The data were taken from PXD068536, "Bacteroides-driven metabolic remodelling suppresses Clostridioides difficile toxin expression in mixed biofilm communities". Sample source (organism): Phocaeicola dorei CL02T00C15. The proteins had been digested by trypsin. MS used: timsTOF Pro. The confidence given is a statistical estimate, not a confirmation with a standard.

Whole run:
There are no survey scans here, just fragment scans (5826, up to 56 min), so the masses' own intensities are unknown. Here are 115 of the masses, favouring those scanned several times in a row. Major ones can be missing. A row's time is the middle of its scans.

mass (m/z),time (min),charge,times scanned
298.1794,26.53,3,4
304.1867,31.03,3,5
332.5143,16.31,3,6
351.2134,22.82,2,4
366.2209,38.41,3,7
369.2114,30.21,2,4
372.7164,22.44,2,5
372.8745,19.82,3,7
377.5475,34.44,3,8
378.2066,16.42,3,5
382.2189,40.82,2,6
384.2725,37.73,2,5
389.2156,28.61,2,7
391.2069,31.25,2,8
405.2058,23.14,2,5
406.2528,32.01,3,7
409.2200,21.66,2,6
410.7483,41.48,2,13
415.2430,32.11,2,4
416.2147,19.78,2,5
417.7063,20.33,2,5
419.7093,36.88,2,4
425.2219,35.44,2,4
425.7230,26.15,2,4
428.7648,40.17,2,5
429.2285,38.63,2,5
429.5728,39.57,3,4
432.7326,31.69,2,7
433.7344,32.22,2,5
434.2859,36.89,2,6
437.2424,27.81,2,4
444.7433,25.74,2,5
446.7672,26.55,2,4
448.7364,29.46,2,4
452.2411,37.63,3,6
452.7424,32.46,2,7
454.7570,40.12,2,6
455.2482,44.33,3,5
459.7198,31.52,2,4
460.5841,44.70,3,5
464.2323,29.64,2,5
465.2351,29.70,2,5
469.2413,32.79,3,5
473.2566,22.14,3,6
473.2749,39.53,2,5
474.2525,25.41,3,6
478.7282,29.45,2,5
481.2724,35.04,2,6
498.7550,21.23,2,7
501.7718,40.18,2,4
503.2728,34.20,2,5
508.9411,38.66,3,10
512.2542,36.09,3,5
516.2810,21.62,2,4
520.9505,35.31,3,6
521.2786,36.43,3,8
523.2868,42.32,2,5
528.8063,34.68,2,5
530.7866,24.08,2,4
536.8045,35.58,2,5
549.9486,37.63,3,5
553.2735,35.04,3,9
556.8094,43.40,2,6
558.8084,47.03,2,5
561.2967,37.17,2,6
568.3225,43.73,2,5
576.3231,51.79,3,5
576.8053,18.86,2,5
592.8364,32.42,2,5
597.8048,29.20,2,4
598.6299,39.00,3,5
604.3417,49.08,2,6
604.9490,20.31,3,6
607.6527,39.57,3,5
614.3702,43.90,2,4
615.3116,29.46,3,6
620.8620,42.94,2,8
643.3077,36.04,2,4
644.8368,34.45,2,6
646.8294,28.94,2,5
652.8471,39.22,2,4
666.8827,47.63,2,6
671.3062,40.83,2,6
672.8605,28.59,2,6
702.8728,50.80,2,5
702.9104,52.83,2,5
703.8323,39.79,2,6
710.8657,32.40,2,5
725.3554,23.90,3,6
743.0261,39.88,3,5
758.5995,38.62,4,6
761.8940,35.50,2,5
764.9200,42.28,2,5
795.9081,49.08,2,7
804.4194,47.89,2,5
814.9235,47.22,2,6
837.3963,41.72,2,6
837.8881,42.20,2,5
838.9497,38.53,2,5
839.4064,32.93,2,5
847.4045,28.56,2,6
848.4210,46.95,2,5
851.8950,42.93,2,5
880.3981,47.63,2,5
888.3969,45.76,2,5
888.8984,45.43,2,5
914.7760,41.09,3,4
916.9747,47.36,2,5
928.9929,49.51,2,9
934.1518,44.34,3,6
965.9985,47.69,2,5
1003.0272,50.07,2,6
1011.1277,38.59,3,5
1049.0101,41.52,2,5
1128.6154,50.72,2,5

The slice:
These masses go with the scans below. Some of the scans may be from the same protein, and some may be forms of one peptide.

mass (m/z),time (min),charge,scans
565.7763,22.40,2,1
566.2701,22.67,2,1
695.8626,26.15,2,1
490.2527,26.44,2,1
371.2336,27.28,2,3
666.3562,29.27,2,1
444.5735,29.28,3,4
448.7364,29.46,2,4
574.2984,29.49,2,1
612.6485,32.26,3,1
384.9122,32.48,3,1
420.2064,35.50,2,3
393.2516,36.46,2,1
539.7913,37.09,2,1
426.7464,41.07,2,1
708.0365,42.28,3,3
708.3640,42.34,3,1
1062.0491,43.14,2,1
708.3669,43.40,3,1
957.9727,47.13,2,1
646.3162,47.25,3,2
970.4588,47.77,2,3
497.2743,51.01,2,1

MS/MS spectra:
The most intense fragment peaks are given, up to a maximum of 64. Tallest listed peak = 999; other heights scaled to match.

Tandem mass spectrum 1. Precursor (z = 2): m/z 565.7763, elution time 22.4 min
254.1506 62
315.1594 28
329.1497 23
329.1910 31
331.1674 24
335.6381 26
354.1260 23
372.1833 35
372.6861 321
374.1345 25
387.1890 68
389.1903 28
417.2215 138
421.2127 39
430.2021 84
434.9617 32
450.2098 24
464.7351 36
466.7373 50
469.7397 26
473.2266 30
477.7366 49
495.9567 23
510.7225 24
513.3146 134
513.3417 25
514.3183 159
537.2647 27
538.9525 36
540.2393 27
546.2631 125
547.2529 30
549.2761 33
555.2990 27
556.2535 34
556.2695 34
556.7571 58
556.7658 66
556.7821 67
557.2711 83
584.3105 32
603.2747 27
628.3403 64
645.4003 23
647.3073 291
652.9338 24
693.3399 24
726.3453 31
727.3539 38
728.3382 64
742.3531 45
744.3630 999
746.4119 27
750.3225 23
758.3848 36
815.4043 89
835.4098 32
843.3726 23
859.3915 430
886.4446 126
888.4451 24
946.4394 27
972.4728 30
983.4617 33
Proposed sequence: GTIDPTEANGR - confident, 99%
Identified fragments: 744.3630 is y7 | 859.3915 is y8 | 372.6861 is y7(2+) | 647.3073 is y6 | 417.2215 is y4 | 546.2631 is y5 | 430.2021 is y8(2+) | 557.2711 is precursor-H2O(2+) M+1 | 387.1890 is b4 | 556.7658 is precursor-H2O(2+) | 254.1506 is b3-H2O | 477.7366 is y9-H2O(2+) | 726.3453 is y7-H2O | 972.4728 is y9 | 537.2647 is y10(2+)

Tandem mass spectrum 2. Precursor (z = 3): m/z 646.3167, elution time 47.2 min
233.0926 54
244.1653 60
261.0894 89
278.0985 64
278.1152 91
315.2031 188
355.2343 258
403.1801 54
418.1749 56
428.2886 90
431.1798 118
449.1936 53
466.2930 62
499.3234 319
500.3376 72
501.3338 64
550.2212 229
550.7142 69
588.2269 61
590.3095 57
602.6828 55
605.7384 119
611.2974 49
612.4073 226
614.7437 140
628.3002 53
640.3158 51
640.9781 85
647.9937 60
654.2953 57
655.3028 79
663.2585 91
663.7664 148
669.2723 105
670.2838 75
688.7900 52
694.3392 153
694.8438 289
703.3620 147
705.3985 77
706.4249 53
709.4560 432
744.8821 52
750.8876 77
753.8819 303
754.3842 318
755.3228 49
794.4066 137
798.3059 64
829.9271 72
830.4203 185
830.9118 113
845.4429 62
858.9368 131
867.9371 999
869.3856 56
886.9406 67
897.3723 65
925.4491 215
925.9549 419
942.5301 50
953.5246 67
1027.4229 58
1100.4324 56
Proposed sequence: YNASIMVDEAHGLGVFGR selected as M+1 - fairly confident, 85%
Identified fragments: 694.8438 is y13(2+) M+1 | 694.3392 is y13(2+) | 794.4066 is y15(2+) | 278.1152 is b2 | 261.0894 is b2-NH3 | 705.3985 is y7 | 750.8876 is y14(2+) | 829.9271 is y16(2+) | 886.9406 is y17(2+) | 418.1749 is b4-H2O | 640.3158 is precursor-NH3(3+)

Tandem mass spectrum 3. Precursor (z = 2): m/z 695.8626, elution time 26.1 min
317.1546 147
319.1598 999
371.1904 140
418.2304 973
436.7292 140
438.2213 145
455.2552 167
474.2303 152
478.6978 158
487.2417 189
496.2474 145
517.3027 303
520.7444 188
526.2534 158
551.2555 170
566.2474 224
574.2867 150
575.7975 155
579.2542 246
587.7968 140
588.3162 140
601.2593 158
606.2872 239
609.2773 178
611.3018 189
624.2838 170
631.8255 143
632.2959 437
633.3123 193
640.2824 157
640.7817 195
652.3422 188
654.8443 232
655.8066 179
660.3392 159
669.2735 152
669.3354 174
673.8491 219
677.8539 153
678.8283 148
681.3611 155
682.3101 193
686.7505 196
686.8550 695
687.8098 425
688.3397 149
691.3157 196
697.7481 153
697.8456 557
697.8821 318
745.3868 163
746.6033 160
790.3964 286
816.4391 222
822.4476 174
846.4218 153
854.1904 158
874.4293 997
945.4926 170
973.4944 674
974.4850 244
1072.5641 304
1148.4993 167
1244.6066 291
Proposed sequence: SRTETGIEVVGDK - confident, 99%
Identified fragments: 319.1598 is y3 | 874.4293 is b8 | 418.2304 is y4 | 686.8550 is precursor-H2O(2+) | 973.4944 is b9 | 632.2959 is b6 | 1072.5641 is b10 | 517.3027 is y5 | 1244.6066 is b12 | 816.4391 is y8 | 487.2417 is b9(2+) | 652.3422 is y12(2+) | 945.4926 is a9 | 745.3868 is b7 | 474.2303 is b4 | 574.2867 is y11(2+) | 371.1904 is internal VVGD

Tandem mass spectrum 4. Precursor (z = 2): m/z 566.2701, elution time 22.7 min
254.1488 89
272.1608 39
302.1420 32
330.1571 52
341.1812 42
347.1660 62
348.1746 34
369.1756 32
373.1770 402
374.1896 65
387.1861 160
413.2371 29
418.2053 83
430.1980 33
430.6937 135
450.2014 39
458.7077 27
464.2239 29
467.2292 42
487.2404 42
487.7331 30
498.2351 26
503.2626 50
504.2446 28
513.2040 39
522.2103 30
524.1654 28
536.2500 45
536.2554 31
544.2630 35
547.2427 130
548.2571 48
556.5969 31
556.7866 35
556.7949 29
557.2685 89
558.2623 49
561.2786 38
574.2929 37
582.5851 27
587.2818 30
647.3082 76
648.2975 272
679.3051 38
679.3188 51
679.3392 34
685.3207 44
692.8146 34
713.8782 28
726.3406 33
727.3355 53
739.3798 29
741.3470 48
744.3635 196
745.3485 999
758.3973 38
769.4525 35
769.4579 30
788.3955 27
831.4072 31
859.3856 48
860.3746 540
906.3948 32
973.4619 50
Compared with scan 1, the neutral mass is about 0.99 Da heavier. The peaks in common include that scan's b4. Shifted by that mass, divided by the ion's charge: scan 1's y4 to 418.2053, y5 to 547.2427, y6 to 648.2975, y7 to 745.3485, y7(2+) to 373.1770.
Proposed sequence: GTIDPTEAN(deam)GR - fairly confident, 95%
Identified fragments: 745.3485 is y7 | 860.3746 is y8 | 373.1770 is y7(2+) | 648.2975 is y6 | 387.1861 is b4 | 430.6937 is y8(2+) | 547.2427 is y5 | 254.1488 is b3-H2O | 557.2685 is precursor-H2O(2+) | 418.2053 is y4 | 347.1660 is y3 | 727.3355 is y7-H2O | 973.4619 is y9 | 487.2404 is y9(2+) | 272.1608 is b3 | 369.1756 is b4-H2O

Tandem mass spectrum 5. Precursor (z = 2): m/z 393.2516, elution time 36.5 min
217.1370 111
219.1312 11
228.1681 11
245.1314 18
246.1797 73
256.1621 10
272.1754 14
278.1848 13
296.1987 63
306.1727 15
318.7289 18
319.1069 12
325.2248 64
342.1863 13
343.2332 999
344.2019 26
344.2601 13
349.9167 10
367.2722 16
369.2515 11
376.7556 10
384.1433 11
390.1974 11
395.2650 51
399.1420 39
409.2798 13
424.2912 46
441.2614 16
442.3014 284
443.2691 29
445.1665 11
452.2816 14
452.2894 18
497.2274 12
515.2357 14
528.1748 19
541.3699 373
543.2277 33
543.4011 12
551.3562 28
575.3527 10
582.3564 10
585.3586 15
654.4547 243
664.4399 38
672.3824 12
Proposed sequence: MIVVPVK - confident, 99%
Identified fragments: 343.2332 is y3 | 541.3699 is y5 | 442.3014 is y4 | 654.4547 is y6 | 217.1370 is a2 | 246.1797 is y2 | 325.2248 is y3-H2O | 296.1987 is internal VVP | 395.2650 is internal VVPV | 424.2912 is y4-H2O | 443.2691 is b4 | 344.2019 is b3 | 245.1314 is b2 | 409.2798 is internal IVVP | 228.1681 is y2-H2O

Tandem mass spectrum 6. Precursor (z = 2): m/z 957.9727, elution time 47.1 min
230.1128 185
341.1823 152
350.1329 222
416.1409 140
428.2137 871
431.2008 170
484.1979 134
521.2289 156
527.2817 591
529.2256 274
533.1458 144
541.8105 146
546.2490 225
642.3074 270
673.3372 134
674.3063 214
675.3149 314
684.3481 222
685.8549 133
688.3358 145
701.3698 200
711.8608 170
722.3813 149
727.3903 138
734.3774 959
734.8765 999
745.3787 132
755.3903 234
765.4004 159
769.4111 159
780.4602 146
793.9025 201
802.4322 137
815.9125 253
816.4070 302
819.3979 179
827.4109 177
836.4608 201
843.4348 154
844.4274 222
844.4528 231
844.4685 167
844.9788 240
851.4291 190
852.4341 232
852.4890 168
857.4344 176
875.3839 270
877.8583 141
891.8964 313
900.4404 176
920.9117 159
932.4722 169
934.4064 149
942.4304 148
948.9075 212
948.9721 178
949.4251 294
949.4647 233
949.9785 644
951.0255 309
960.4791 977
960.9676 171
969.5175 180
Proposed sequence: GDNELIITLASNPSAEDR - fairly confident, 90%
Identified fragments: 529.2256 is b5 | 642.3074 is b6 | 875.3839 is y8 | 755.3903 is b7 | 949.4647 is precursor-NH3(2+) | 674.3063 is y6 | 969.5175 is b9 | 948.9721 is precursor-H2O(2+) | 416.1409 is b4

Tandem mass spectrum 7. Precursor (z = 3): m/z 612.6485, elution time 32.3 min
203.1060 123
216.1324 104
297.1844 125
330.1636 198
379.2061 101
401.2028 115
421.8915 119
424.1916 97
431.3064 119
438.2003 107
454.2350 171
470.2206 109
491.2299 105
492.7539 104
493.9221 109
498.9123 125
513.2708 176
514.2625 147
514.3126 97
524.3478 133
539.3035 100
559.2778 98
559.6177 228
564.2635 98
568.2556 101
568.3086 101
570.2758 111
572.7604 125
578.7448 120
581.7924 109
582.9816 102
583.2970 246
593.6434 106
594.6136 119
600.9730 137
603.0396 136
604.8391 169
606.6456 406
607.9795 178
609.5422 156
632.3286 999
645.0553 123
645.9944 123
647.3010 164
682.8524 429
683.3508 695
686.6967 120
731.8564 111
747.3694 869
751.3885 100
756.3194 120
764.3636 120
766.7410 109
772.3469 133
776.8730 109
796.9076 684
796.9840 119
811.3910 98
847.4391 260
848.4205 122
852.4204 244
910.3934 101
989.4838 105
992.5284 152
Proposed sequence: AATVETPAQRPGEYFAK - fairly confident, 90%
Identified fragments: 632.3286 is y11(2+) | 747.3694 is y13(2+) | 683.3508 is y12(2+) M+1 | 796.9076 is y14(2+) | 682.8524 is y12(2+) | 606.6456 is precursor-H2O(3+) | 847.4391 is y15(2+) | 852.4204 is b9-NH3 | 330.1636 is internal TVE | 513.2708 is b10(2+) | 454.2350 is b5-H2O | 401.2028 is internal ATVE | 581.7924 is b12-NH3(2+) | 216.1324 is a3 | 811.3910 is y7

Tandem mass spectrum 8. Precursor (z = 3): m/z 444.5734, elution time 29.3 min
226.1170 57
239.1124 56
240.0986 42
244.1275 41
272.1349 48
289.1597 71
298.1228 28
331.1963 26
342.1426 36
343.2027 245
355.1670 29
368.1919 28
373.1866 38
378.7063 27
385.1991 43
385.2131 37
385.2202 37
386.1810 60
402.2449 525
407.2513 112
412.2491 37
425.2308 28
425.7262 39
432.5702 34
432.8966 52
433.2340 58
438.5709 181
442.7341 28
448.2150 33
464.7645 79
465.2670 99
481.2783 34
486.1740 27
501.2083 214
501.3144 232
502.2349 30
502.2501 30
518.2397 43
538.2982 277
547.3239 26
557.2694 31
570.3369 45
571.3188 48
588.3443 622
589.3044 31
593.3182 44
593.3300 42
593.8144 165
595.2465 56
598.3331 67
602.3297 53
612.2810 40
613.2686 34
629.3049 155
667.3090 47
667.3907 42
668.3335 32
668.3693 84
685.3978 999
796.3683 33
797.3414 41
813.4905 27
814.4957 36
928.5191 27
Proposed sequence: QQFDKPSVLNR - confident, 99%
Identified fragments: 685.3978 is y6 | 588.3443 is y5 | 402.2449 is y3 | 538.2982 is y9(2+) | 343.2027 is y6(2+) | 501.3144 is y4 | 501.2083 is b4-H2O | 438.5709 is precursor-H2O(3+) | 593.8144 is y10-NH3(2+) | 629.3049 is b5-H2O | 407.2513 is y7(2+) | 668.3693 is y6-NH3 | 464.7645 is y8(2+) | 289.1597 is y2 | 386.1810 is b3-H2O | 239.1124 is b2-H2O | 602.3297 is y10(2+) | 272.1349 is y2-NH3 | 571.3188 is y5-NH3 | 570.3369 is y5-H2O | 593.3182 is y10-H2O(2+) | 667.3907 is y6-H2O | 240.0986 is b2-NH3 | 244.1275 is internal DK | 385.2202 is y3-NH3 | 813.4905 is y7 | 928.5191 is y8

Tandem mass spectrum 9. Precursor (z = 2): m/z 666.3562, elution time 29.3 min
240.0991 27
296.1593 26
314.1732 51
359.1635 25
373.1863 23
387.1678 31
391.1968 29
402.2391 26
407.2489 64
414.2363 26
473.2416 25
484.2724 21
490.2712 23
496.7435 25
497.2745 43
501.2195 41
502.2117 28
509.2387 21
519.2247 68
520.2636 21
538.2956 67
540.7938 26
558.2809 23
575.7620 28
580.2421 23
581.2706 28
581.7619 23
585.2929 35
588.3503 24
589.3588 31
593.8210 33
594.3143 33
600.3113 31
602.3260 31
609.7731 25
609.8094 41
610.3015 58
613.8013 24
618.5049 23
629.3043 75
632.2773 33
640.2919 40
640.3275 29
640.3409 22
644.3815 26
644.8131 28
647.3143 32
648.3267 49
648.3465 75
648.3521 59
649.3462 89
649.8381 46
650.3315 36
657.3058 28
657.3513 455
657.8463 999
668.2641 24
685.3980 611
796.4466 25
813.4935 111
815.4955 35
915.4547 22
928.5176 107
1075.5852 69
Same neutral mass as scan 8, at another charge and at about the same time. Recurring here: that scan's y3, y5, y6, y7, y7(2+), y8, y9(2+) and y10(2+).
Proposed sequence: QQFDKPSVLNR - confident, 99%
Identified fragments: 657.8463 is precursor-NH3(2+) | 685.3980 is y6 | 657.3513 is precursor-H2O(2+) | 813.4935 is y7 | 928.5176 is y8 | 629.3043 is b5-H2O | 1075.5852 is y9 | 519.2247 is b4 | 538.2956 is y9(2+) | 407.2489 is y7(2+) | 593.8210 is y10-NH3(2+) | 647.3143 is b5 | 602.3260 is y10(2+) | 387.1678 is b3-NH3 | 391.1968 is internal FDK | 240.0991 is b2-NH3 | 402.2391 is y3 | 414.2363 is internal SVLN | 588.3503 is y5

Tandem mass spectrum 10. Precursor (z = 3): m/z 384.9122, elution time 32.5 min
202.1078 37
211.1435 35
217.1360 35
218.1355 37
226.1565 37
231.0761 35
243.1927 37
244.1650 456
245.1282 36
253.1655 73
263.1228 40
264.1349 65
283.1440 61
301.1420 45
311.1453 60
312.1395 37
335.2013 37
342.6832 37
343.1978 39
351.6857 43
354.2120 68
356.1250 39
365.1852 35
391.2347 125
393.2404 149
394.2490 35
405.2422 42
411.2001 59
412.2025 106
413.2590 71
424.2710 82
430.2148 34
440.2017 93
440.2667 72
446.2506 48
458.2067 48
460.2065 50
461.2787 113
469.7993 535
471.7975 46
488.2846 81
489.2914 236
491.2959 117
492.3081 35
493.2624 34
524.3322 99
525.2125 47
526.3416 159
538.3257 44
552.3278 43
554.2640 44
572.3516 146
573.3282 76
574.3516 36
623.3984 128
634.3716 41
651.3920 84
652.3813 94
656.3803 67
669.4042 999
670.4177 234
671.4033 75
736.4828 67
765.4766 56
Proposed sequence: TILRPGQVLR - confident, 99%
Identified fragments: 669.4042 is y6 | 469.7993 is y8(2+) | 526.3416 is y9(2+) | 572.3516 is y5 | 652.3813 is y6-NH3 | 413.2590 is y7(2+)

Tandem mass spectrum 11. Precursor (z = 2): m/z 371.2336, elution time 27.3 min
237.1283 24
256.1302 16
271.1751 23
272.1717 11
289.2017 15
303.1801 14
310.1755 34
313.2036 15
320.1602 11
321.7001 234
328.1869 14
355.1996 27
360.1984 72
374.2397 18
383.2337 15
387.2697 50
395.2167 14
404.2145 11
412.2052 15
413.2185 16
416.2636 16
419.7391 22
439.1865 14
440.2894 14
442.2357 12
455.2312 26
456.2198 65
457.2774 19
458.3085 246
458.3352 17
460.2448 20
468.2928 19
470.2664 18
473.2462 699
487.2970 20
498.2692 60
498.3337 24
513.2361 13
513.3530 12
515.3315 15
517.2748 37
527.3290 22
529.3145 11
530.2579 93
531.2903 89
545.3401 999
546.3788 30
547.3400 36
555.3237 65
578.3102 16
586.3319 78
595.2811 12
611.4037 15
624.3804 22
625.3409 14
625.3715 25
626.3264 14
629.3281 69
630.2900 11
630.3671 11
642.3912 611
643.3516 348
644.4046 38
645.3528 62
Proposed sequence: VPSAVLR - confident, 98%
Identified fragments: 545.3401 is y5 | 642.3912 is y6 | 458.3085 is y4 | 321.7001 is y6(2+) | 387.2697 is y3 | 355.1996 is b4 | 625.3715 is y6-NH3 | 271.1751 is y2-NH3 | 527.3290 is y5-H2O | 624.3804 is y6-H2O | 256.1302 is internal PSA

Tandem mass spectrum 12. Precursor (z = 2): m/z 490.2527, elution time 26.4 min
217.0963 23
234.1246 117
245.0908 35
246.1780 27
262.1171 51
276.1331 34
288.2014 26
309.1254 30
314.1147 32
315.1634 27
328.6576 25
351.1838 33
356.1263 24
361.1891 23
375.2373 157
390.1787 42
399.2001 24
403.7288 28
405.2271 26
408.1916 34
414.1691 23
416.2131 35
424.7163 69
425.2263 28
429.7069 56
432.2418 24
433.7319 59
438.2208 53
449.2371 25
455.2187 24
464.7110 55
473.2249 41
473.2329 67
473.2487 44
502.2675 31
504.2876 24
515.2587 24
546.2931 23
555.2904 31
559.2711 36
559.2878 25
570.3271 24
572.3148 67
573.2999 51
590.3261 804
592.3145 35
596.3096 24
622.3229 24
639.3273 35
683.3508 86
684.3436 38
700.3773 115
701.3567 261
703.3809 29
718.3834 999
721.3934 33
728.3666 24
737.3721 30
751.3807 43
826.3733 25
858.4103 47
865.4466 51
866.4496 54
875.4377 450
Proposed sequence: NFQTNSLR - confident, 99%
Identified fragments: 718.3834 is y6 | 590.3261 is y5 | 701.3567 is y6-NH3 | 375.2373 is y3 | 234.1246 is a2 | 700.3773 is y6-H2O | 424.7163 is y7-NH3(2+) | 572.3148 is y5-H2O | 866.4496 is y7 M+1 | 865.4466 is y7 | 262.1171 is b2 | 573.2999 is y5-NH3 | 390.1787 is b3 | 245.0908 is b2-NH3 | 416.2131 is internal TNSL | 276.1331 is internal FQ | 351.1838 is y6-NH3(2+) | 315.1634 is internal NSL | 288.2014 is y2

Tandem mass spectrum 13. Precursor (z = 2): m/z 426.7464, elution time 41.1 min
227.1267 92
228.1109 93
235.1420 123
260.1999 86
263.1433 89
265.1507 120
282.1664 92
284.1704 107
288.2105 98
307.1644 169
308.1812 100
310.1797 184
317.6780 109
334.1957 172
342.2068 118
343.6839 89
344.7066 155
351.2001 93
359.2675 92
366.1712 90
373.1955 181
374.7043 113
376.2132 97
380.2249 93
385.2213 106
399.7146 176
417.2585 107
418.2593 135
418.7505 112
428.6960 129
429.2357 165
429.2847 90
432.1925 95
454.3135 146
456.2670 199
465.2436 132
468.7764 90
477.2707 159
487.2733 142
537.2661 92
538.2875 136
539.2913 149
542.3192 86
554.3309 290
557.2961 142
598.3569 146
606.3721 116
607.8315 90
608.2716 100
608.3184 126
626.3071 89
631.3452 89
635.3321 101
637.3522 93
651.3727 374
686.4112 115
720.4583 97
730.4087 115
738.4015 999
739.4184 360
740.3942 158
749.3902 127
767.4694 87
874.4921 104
Proposed sequence: LSLDLYK selected as M+1 - confident, 98%
Identified fragments: 738.4015 is y6 | 651.3727 is y5 | 310.1797 is y2 | 429.2357 is b4 | 539.2913 is y4 M+1 | 538.2875 is y4 | 317.6780 is y5-NH3(2+) | 542.3192 is b5

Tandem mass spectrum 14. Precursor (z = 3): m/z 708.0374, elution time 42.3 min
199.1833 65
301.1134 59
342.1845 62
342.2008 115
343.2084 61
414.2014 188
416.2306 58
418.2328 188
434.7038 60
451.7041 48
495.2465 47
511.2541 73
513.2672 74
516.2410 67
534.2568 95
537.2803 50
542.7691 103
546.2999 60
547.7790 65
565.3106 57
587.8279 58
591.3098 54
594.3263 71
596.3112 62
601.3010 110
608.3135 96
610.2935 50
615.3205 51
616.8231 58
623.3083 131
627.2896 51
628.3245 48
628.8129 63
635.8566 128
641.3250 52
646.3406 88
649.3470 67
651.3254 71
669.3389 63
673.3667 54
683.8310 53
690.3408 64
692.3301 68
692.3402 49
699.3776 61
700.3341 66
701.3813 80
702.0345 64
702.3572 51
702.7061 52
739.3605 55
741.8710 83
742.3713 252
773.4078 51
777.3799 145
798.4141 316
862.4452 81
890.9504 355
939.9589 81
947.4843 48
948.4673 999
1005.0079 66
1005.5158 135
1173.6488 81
Proposed sequence: LIDGQLVQHGNGIMLDGDVK - confident, 99%
Identified fragments: 948.4673 is y18(2+) | 890.9504 is y17(2+) | 798.4141 is y15(2+) | 414.2014 is internal IDGQ | 418.2328 is y4 | 777.3799 is y7 | 1005.5158 is y19(2+) M+1 | 342.2008 is b3 | 608.3135 is b12-NH3(2+) | 646.3406 is y6 | 741.8710 is y14(2+) | 862.4452 is y16(2+) | 939.9589 is y18-NH3(2+) | 1005.0079 is y19(2+) | 199.1833 is a2 | 702.0345 is precursor-H2O(3+) | 301.1134 is internal DGQ | 616.8231 is b12(2+) | 673.3667 is b13(2+) | 683.8310 is y13-NH3(2+) | 702.3572 is precursor-NH3(3+) | 692.3402 is y13(2+) | 947.4843 is y9 | 628.3245 is y6-H2O

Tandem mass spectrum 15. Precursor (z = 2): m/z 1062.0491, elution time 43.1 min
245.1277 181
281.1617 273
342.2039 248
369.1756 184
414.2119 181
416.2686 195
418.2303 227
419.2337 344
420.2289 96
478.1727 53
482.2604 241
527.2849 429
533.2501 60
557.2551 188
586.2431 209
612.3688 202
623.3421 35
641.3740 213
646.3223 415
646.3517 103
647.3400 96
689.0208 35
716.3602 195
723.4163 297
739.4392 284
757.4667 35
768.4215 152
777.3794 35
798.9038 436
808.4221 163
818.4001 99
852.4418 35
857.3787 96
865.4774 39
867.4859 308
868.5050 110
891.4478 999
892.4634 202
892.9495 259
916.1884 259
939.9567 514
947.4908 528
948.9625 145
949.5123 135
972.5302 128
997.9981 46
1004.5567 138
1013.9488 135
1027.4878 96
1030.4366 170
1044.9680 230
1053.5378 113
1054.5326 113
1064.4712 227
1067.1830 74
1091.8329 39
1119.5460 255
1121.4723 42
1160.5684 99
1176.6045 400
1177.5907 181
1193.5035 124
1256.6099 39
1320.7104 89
Compared with scan 14, the neutral mass is about 0.99 Da heavier. The peaks in common include that scan's b3, y4, y6, y7 and y9. Moved by the same mass, divided by the ion's charge: scan 14's y15(2+) to 798.9038, y17(2+) to 891.4478, y18(2+) to 948.9625.
Proposed sequence: LIDGQLVQHGN(deam)GIMLDGDVK - confident, 99%
Identified fragments: 891.4478 is y17(2+) | 947.4908 is y9 | 939.9567 is y18-H2O(2+) | 798.9038 is y15(2+) | 527.2849 is b5 | 1176.6045 is b11 | 867.4859 is b8 | 739.4392 is b7 | 1119.5460 is y11 | 342.2039 is b3 | 418.2303 is y4 | 948.9625 is y18(2+) | 1004.5567 is b9 | 1053.5378 is precursor-NH3(2+) | 646.3517 is y6 | 1256.6099 is y12 | 623.3421 is b6-NH3 | 777.3794 is y7

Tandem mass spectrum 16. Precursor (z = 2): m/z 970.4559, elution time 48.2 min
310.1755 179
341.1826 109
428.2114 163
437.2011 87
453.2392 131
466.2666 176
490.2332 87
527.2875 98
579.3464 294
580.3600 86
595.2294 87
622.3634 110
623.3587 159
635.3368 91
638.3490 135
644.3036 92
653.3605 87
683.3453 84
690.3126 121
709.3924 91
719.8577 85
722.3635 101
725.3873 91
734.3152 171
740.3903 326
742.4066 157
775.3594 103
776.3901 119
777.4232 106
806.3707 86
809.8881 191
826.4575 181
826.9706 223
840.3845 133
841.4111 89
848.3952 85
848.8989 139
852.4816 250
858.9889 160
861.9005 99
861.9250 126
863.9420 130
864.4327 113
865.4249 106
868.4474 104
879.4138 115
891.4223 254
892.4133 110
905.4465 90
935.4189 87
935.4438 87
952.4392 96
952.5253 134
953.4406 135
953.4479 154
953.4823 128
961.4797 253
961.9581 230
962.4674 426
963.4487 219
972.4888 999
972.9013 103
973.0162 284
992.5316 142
Proposed sequence: ASYGTDLDNNFYLGVYK - fairly confident, 90%
Identified fragments: 962.4674 is precursor-NH3(2+) M+1 | 579.3464 is y5 | 891.4223 is y15(2+) | 961.9581 is precursor-NH3(2+) | 809.8881 is y14(2+) | 310.1755 is y2 | 466.2666 is y4 | 742.4066 is y6 | 690.3126 is b7-H2O | 725.3873 is y6-NH3 | 595.2294 is b6

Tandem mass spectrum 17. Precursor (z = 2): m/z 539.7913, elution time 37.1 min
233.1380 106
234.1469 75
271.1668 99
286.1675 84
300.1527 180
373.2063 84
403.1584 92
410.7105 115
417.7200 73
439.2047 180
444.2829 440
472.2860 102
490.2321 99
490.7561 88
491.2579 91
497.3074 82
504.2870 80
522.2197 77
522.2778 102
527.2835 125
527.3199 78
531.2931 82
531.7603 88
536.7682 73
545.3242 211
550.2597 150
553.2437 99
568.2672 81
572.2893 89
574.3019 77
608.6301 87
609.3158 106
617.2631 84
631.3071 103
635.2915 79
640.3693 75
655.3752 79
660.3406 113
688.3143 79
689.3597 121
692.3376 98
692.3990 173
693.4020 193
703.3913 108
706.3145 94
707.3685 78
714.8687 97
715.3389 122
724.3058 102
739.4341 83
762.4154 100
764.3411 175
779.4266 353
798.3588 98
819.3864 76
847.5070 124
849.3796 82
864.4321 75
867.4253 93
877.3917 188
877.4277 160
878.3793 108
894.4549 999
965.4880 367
Proposed sequence: LADSFTPLSK - confident, 99%
Identified fragments: 894.4549 is y8 | 444.2829 is y4 | 965.4880 is y9 | 779.4266 is y7 | 545.3242 is y5 | 300.1527 is b3 | 692.3990 is y6 | 877.4277 is y8-NH3 | 762.4154 is y7-NH3 | 635.2915 is b6 | 527.3199 is y5-H2O | 234.1469 is y2

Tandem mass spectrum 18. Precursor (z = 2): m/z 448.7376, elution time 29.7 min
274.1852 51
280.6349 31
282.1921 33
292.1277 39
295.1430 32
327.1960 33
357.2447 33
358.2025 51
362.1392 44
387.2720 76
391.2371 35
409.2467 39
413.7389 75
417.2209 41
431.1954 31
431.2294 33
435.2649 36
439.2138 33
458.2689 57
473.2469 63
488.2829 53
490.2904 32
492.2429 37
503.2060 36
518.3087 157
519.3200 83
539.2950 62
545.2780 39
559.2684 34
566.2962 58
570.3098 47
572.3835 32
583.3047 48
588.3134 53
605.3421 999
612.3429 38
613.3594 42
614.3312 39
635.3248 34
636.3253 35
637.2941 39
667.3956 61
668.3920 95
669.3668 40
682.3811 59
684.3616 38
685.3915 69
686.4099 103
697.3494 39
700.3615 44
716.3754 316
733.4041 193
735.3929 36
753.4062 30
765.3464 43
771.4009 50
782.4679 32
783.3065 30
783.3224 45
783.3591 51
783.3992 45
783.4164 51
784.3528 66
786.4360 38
Proposed sequence: YQSMIVR - confident, 99%
Identified fragments: 605.3421 is y5 | 716.3754 is y6-NH3 | 733.4041 is y6 | 518.3087 is y4 | 387.2720 is y3 | 588.3134 is y5-NH3 | 358.2025 is y6-H2O(2+) | 274.1852 is y2 | 362.1392 is b3-NH3 | 292.1277 is b2 | 431.2294 is internal SMIV

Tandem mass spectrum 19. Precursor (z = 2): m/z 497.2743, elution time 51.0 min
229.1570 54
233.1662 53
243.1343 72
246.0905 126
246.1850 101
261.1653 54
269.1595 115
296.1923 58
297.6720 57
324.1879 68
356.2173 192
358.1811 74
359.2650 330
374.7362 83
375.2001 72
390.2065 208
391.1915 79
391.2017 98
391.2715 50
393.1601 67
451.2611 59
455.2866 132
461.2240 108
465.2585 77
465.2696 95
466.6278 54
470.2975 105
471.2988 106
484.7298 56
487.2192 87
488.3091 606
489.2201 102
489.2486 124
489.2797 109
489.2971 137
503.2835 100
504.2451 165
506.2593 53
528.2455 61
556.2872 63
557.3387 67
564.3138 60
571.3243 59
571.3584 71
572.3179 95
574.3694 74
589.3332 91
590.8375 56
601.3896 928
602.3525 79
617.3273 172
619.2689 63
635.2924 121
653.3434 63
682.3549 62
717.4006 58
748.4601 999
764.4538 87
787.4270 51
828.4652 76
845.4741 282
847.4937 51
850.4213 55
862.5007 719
Proposed sequence: MNFLELVK - confident, 99%
Identified fragments: 748.4601 is y6 | 601.3896 is y5 | 862.5007 is y7 | 488.3091 is y4 | 359.2650 is y3 | 845.4741 is y7-NH3 | 356.2173 is internal LEL | 504.2451 is internal NFLE | 455.2866 is internal LELV | 246.0905 is b2 | 635.2924 is b5 | 470.2975 is y4-H2O | 489.2201 is b4-NH3 | 246.1850 is y2 | 503.2835 is internal FLEL | 374.7362 is y6(2+) | 243.1343 is internal LE | 375.2001 is internal NFL | 393.1601 is b3 | 229.1570 is y2-NH3

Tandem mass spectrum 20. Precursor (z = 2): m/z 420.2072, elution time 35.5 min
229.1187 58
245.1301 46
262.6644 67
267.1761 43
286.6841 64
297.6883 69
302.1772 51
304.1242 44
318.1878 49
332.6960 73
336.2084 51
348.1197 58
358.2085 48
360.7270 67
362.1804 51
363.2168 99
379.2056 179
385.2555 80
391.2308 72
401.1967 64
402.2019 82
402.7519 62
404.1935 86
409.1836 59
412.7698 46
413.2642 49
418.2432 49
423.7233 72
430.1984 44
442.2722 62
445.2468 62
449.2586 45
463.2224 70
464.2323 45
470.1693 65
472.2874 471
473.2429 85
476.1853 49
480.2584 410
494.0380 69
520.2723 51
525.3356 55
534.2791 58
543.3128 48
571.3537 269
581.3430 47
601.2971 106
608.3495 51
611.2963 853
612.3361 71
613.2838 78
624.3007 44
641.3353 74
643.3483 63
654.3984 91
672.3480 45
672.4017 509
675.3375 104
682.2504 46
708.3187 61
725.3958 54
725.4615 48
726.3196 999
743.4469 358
Proposed sequence: IDMTGFR - confident, 98%
Identified fragments: 726.3196 is y6 | 611.2963 is y5 | 480.2584 is y4 | 379.2056 is y3 | 463.2224 is y4-NH3 | 708.3187 is y6-H2O | 229.1187 is b2 | 348.1197 is internal DMT | 362.1804 is y3-NH3

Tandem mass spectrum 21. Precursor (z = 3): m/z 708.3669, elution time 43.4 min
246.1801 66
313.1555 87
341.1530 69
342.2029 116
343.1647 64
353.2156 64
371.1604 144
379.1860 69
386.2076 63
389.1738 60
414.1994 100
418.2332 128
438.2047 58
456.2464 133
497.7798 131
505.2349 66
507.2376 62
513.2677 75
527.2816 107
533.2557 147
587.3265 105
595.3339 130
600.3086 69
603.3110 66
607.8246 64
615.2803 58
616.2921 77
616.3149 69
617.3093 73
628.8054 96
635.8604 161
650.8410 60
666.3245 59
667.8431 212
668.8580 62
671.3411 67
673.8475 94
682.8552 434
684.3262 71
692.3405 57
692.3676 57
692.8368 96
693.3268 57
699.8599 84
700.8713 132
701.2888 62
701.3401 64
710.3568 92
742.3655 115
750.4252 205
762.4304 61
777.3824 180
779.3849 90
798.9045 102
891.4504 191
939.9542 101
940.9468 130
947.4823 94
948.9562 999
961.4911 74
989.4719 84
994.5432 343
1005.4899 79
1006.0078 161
Same neutral mass as scan 15, in a different charge state and at about the same time. Shared peaks include that scan's b3, b5, y4, y7, y9, y15(2+), y17(2+) and y18(2+).
Proposed sequence: LIDGQLVQHGN(deam)GIMLDGDVK - fairly confident, 90%
Identified fragments: 948.9562 is y18(2+) | 891.4504 is y17(2+) | 777.3824 is y7 | 533.2557 is y5 | 418.2332 is y4 | 342.2029 is b3 | 742.3655 is y14(2+) | 527.2816 is b5 | 798.9045 is y15(2+) | 939.9542 is y18-H2O(2+) | 414.1994 is internal IDGQ | 692.8368 is y13(2+) | 628.8054 is y12(2+) | 947.4823 is y9 | 673.8475 is b13(2+) | 1005.4899 is y19(2+) | 617.3093 is b12(2+) | 684.3262 is y13-NH3(2+) | 246.1801 is y2

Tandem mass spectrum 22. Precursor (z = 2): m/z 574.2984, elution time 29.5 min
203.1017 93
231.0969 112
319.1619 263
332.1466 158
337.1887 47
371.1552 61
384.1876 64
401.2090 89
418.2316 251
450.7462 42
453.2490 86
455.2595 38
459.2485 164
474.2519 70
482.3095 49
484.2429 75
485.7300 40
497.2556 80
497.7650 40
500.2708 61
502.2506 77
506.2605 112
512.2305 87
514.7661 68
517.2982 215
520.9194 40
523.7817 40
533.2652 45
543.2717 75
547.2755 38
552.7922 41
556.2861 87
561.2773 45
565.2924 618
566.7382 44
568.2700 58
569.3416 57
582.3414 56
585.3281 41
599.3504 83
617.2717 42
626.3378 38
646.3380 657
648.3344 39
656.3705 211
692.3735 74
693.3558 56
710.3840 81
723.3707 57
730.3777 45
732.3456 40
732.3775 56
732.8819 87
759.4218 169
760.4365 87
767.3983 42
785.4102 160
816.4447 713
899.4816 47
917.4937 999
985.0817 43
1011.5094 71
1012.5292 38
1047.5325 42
Relative to scan 3, the neutral mass is about 243.13 Da lighter. The peaks in common include scan 3's y3, y4, y5 and y8. Moved by the same mass: scan 3's b4 to 231.0969 (b2 here), b7 to 502.2506 (b5 here).
Proposed sequence: TETGIEVVGDK - confident, 99%
Identified fragments: 917.4937 is y9 | 816.4447 is y8 | 646.3380 is y6 | 565.2924 is precursor-H2O(2+) | 319.1619 is y3 | 418.2316 is y4 | 517.2982 is y5 | 759.4218 is y7 | 459.2485 is y9(2+) | 332.1466 is b3 | 231.0969 is b2 | 203.1017 is a2 | 401.2090 is y4-NH3 | 502.2506 is b5 | 484.2429 is b5-H2O | 474.2519 is a5 | 514.7661 is y10-H2O(2+) | 500.2708 is y5-NH3 | 371.1552 is b4-H2O | 899.4816 is y9-H2O | 450.7462 is y9-NH3(2+) | 523.7817 is y10(2+)

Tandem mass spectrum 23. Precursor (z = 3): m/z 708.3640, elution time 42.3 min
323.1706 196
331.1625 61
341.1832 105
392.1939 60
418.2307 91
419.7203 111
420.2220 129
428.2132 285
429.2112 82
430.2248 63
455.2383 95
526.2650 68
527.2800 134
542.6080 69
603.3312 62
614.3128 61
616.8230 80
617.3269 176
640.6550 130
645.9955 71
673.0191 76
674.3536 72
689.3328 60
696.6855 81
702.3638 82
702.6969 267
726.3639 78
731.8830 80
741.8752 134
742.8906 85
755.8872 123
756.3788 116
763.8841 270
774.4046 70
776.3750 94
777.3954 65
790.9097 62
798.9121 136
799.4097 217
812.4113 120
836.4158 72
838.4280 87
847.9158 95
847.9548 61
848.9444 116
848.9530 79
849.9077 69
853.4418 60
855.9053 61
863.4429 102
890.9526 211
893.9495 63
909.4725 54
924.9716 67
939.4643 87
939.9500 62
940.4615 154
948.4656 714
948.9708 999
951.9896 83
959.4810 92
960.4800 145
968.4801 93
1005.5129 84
Proposed sequence: LIDGQLVQHGN(deam)GIMLDGDVK - tentative, 50%
Identified fragments: 948.9708 is y18(2+) | 702.6969 is precursor-NH3(3+) | 799.4097 is y15(2+) M+1 | 617.3269 is b12(2+) | 940.4615 is y18-NH3(2+) | 798.9121 is y15(2+) | 527.2800 is b5 | 418.2307 is y4 | 939.4643 is b18(2+) | 1005.5129 is y19(2+) | 702.3638 is precursor-H2O(3+) | 777.3954 is y7 | 939.9500 is y18-H2O(2+) | 853.4418 is b16(2+)

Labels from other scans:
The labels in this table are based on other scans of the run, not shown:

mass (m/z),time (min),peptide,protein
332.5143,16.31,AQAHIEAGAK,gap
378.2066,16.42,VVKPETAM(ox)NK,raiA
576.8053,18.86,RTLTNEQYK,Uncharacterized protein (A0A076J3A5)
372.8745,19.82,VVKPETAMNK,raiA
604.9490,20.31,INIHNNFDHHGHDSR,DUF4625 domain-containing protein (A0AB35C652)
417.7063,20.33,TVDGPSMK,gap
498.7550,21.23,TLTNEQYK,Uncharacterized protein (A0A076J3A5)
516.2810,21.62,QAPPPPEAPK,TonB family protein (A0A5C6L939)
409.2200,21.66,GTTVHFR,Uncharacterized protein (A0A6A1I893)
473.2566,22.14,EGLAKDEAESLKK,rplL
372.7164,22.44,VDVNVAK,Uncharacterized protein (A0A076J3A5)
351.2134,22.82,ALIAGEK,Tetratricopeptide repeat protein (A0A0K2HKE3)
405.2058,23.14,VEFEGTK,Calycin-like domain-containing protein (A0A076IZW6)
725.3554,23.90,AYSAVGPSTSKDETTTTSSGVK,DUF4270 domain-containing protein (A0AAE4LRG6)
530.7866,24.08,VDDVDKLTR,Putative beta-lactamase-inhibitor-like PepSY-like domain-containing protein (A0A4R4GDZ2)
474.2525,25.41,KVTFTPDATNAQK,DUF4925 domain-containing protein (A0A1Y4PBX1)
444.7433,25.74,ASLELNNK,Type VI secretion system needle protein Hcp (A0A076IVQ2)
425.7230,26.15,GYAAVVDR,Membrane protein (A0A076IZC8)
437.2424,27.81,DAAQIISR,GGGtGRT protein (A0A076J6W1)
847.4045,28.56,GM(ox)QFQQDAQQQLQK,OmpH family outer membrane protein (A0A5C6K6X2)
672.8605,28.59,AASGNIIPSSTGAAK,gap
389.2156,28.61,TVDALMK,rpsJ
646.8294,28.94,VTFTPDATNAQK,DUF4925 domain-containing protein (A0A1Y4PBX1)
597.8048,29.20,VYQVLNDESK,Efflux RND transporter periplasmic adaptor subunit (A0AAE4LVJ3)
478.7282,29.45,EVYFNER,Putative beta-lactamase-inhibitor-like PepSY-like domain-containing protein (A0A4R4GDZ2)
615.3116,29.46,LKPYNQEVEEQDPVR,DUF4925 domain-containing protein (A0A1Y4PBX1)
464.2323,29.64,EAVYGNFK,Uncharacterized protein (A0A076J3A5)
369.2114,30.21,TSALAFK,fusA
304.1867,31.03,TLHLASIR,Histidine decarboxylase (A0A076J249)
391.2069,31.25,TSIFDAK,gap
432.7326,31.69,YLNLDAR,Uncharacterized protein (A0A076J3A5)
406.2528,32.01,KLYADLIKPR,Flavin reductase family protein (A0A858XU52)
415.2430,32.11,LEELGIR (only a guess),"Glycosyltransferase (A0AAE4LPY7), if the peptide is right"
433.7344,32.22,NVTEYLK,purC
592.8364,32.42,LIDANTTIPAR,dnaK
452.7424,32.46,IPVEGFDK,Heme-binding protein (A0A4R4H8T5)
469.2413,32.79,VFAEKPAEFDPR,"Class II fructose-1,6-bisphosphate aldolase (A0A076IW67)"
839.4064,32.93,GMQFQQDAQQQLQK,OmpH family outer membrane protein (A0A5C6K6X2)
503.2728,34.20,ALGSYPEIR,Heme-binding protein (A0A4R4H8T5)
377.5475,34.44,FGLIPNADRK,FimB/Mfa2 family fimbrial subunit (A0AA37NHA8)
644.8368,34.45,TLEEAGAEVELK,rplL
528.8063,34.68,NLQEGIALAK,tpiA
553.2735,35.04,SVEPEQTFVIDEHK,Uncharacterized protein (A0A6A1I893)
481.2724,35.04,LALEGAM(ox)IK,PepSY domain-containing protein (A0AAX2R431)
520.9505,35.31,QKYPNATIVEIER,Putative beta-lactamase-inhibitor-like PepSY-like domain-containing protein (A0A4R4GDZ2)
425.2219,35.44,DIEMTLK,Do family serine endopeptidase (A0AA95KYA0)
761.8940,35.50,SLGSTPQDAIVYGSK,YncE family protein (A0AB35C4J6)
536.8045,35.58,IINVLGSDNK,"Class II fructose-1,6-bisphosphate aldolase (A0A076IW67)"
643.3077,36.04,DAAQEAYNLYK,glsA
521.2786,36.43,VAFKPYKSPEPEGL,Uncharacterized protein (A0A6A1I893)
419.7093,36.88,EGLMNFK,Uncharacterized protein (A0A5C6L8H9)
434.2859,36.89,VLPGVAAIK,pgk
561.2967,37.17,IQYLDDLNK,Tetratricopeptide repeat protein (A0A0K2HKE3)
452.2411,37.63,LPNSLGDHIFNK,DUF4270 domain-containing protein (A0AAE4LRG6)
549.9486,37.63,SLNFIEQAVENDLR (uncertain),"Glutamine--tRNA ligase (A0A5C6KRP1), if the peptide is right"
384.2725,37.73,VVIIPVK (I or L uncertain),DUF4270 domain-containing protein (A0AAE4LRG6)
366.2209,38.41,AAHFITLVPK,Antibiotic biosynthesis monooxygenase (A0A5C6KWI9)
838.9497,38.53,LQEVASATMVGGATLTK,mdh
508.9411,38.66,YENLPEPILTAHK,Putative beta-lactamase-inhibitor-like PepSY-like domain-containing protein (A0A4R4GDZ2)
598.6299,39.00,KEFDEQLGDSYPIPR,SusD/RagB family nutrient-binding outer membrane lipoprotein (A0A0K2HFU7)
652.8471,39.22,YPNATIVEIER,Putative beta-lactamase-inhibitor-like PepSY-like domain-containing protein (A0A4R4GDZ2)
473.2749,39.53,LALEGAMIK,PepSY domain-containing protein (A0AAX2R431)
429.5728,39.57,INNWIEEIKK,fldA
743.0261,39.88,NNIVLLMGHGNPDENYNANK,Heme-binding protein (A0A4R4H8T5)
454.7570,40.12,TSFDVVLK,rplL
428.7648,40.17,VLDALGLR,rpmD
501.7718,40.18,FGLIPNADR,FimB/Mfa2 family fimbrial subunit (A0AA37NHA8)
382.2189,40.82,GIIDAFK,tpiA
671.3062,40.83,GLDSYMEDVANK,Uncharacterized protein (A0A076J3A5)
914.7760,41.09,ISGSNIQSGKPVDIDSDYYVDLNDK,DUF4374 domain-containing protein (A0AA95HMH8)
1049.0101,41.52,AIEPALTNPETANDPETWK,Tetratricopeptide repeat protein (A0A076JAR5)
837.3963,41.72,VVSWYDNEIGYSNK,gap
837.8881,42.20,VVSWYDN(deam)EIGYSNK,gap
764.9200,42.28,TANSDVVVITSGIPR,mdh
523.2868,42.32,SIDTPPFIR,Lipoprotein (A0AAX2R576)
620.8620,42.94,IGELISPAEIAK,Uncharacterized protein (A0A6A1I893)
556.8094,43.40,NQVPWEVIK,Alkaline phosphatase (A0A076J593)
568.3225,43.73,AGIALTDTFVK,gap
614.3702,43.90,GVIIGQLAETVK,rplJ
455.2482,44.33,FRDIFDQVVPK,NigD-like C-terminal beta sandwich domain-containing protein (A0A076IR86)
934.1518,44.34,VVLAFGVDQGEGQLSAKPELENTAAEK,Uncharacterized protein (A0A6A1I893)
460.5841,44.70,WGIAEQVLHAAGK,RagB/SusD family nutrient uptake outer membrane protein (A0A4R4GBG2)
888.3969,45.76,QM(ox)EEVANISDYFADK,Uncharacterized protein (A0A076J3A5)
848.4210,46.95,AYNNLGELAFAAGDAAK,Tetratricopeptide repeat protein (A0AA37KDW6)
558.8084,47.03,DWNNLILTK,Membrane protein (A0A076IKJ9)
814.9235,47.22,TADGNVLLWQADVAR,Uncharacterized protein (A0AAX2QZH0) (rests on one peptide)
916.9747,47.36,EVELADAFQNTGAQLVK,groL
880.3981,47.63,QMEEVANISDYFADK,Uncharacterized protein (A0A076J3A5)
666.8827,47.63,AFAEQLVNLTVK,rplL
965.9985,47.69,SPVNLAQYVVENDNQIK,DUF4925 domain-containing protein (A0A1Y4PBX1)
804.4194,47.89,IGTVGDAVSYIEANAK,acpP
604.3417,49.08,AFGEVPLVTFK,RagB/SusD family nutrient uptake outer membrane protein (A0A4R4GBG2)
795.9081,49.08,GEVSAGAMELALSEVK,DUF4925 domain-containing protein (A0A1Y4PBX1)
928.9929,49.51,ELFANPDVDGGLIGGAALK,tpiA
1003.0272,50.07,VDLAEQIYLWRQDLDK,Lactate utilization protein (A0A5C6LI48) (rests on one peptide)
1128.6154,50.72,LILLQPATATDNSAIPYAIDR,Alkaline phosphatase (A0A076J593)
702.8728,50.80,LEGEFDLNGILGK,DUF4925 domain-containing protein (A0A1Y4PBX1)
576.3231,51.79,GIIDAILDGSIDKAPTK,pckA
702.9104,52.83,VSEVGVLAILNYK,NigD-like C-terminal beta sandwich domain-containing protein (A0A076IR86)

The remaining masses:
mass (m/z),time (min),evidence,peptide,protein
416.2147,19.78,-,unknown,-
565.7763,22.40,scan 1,GTIDPTEANGR,DUF4374 domain-containing protein (A0AA95HMH8)
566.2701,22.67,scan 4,GTIDPTEAN(deam)GR,DUF4374 domain-containing protein (A0AA95HMH8)
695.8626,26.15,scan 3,SRTETGIEVVGDK,DUF4374 domain-containing protein (A0AA95HMH8)
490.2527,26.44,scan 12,NFQTNSLR,DUF4374 domain-containing protein (A0AA95HMH8)
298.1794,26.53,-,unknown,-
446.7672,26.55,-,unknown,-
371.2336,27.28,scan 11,VPSAVLR,DUF4374 domain-containing protein (A0AA95HMH8)
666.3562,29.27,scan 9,QQFDKPSVLNR,rpsU
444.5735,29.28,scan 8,QQFDKPSVLNR,rpsU
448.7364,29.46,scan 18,YQSMIVR,DUF4374 domain-containing protein (A0AA95HMH8)
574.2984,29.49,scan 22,TETGIEVVGDK,DUF4374 domain-containing protein (A0AA95HMH8)
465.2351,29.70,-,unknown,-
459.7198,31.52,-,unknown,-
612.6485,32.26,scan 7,AATVETPAQRPGEYFAK,Glutamine synthetase type III (A0AAX2R3M1)
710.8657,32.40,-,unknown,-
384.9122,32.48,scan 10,TILRPGQVLR,Peptidoglycan DD-metalloendopeptidase family protein (A0A5C6L188)
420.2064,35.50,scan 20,IDMTGFR,Peptidoglycan DD-metalloendopeptidase family protein (A0A5C6L188)
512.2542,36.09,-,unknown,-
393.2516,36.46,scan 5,MIVVPVK,rpsU
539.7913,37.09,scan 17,LADSFTPLSK,Acyl-CoA dehydrogenase (A0AAX2R929)
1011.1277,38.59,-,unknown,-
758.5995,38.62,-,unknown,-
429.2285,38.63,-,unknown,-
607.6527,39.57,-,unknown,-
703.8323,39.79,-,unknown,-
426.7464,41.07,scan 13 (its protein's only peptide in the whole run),LSLDLYK selected as M+1,TolC family protein (A0A412Z0Q1) (rests on one peptide)
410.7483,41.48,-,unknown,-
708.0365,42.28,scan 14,LIDGQLVQHGNGIMLDGDVK,DUF4374 domain-containing protein (A0AA95HMH8)
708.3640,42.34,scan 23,LIDGQLVQHGN(deam)GIMLDGDVK (only a guess),"DUF4374 domain-containing protein (A0AA95HMH8), if the peptide is right"
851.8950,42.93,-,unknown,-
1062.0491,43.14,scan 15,LIDGQLVQHGN(deam)GIMLDGDVK,DUF4374 domain-containing protein (A0AA95HMH8)
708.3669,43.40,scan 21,LIDGQLVQHGN(deam)GIMLDGDVK,DUF4374 domain-containing protein (A0AA95HMH8)
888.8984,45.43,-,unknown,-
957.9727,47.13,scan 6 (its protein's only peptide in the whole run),GDNELIITLASNPSAEDR,BACON domain-containing protein (A0A412ZCU8) (rests on one peptide)
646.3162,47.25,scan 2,YNASIMVDEAHGLGVFGR selected as M+1,Aminotransferase class I/II-fold pyridoxal phosphate-dependent enzyme (A0AA95HLE8)
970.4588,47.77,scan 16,ASYGTDLDNNFYLGVYK,DUF4374 domain-containing protein (A0AA95HMH8)
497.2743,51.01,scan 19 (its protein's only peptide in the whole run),MNFLELVK,Nitroreductase (A0AA37KGM9) (rests on one peptide)

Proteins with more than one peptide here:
- Scans 1, 3, 4, 11, 12, 14, 15, 16, 18, 21 and 22: 8 peptides of DUF4374 domain-containing protein (QNN11_04195, A0AA95HMH8). These scans cover residues 62-72, 110-129, 227-243, 256-262, 281-293 and 303-317 of its 459 residues. Scan 23 may belong here too.
- Scans 5, 8 and 9: 2 peptides of Small ribosomal subunit protein bS21 (rpsU, A0A076J0E4). These scans cover residues 1-7 and 36-46 of its 63 residues.
- Scans 10 and 20: 2 peptides of Peptidoglycan DD-metalloendopeptidase family protein (FSA04_13915, A0A5C6L188). These scans cover residues 85-91 and 285-294 of its 296 residues.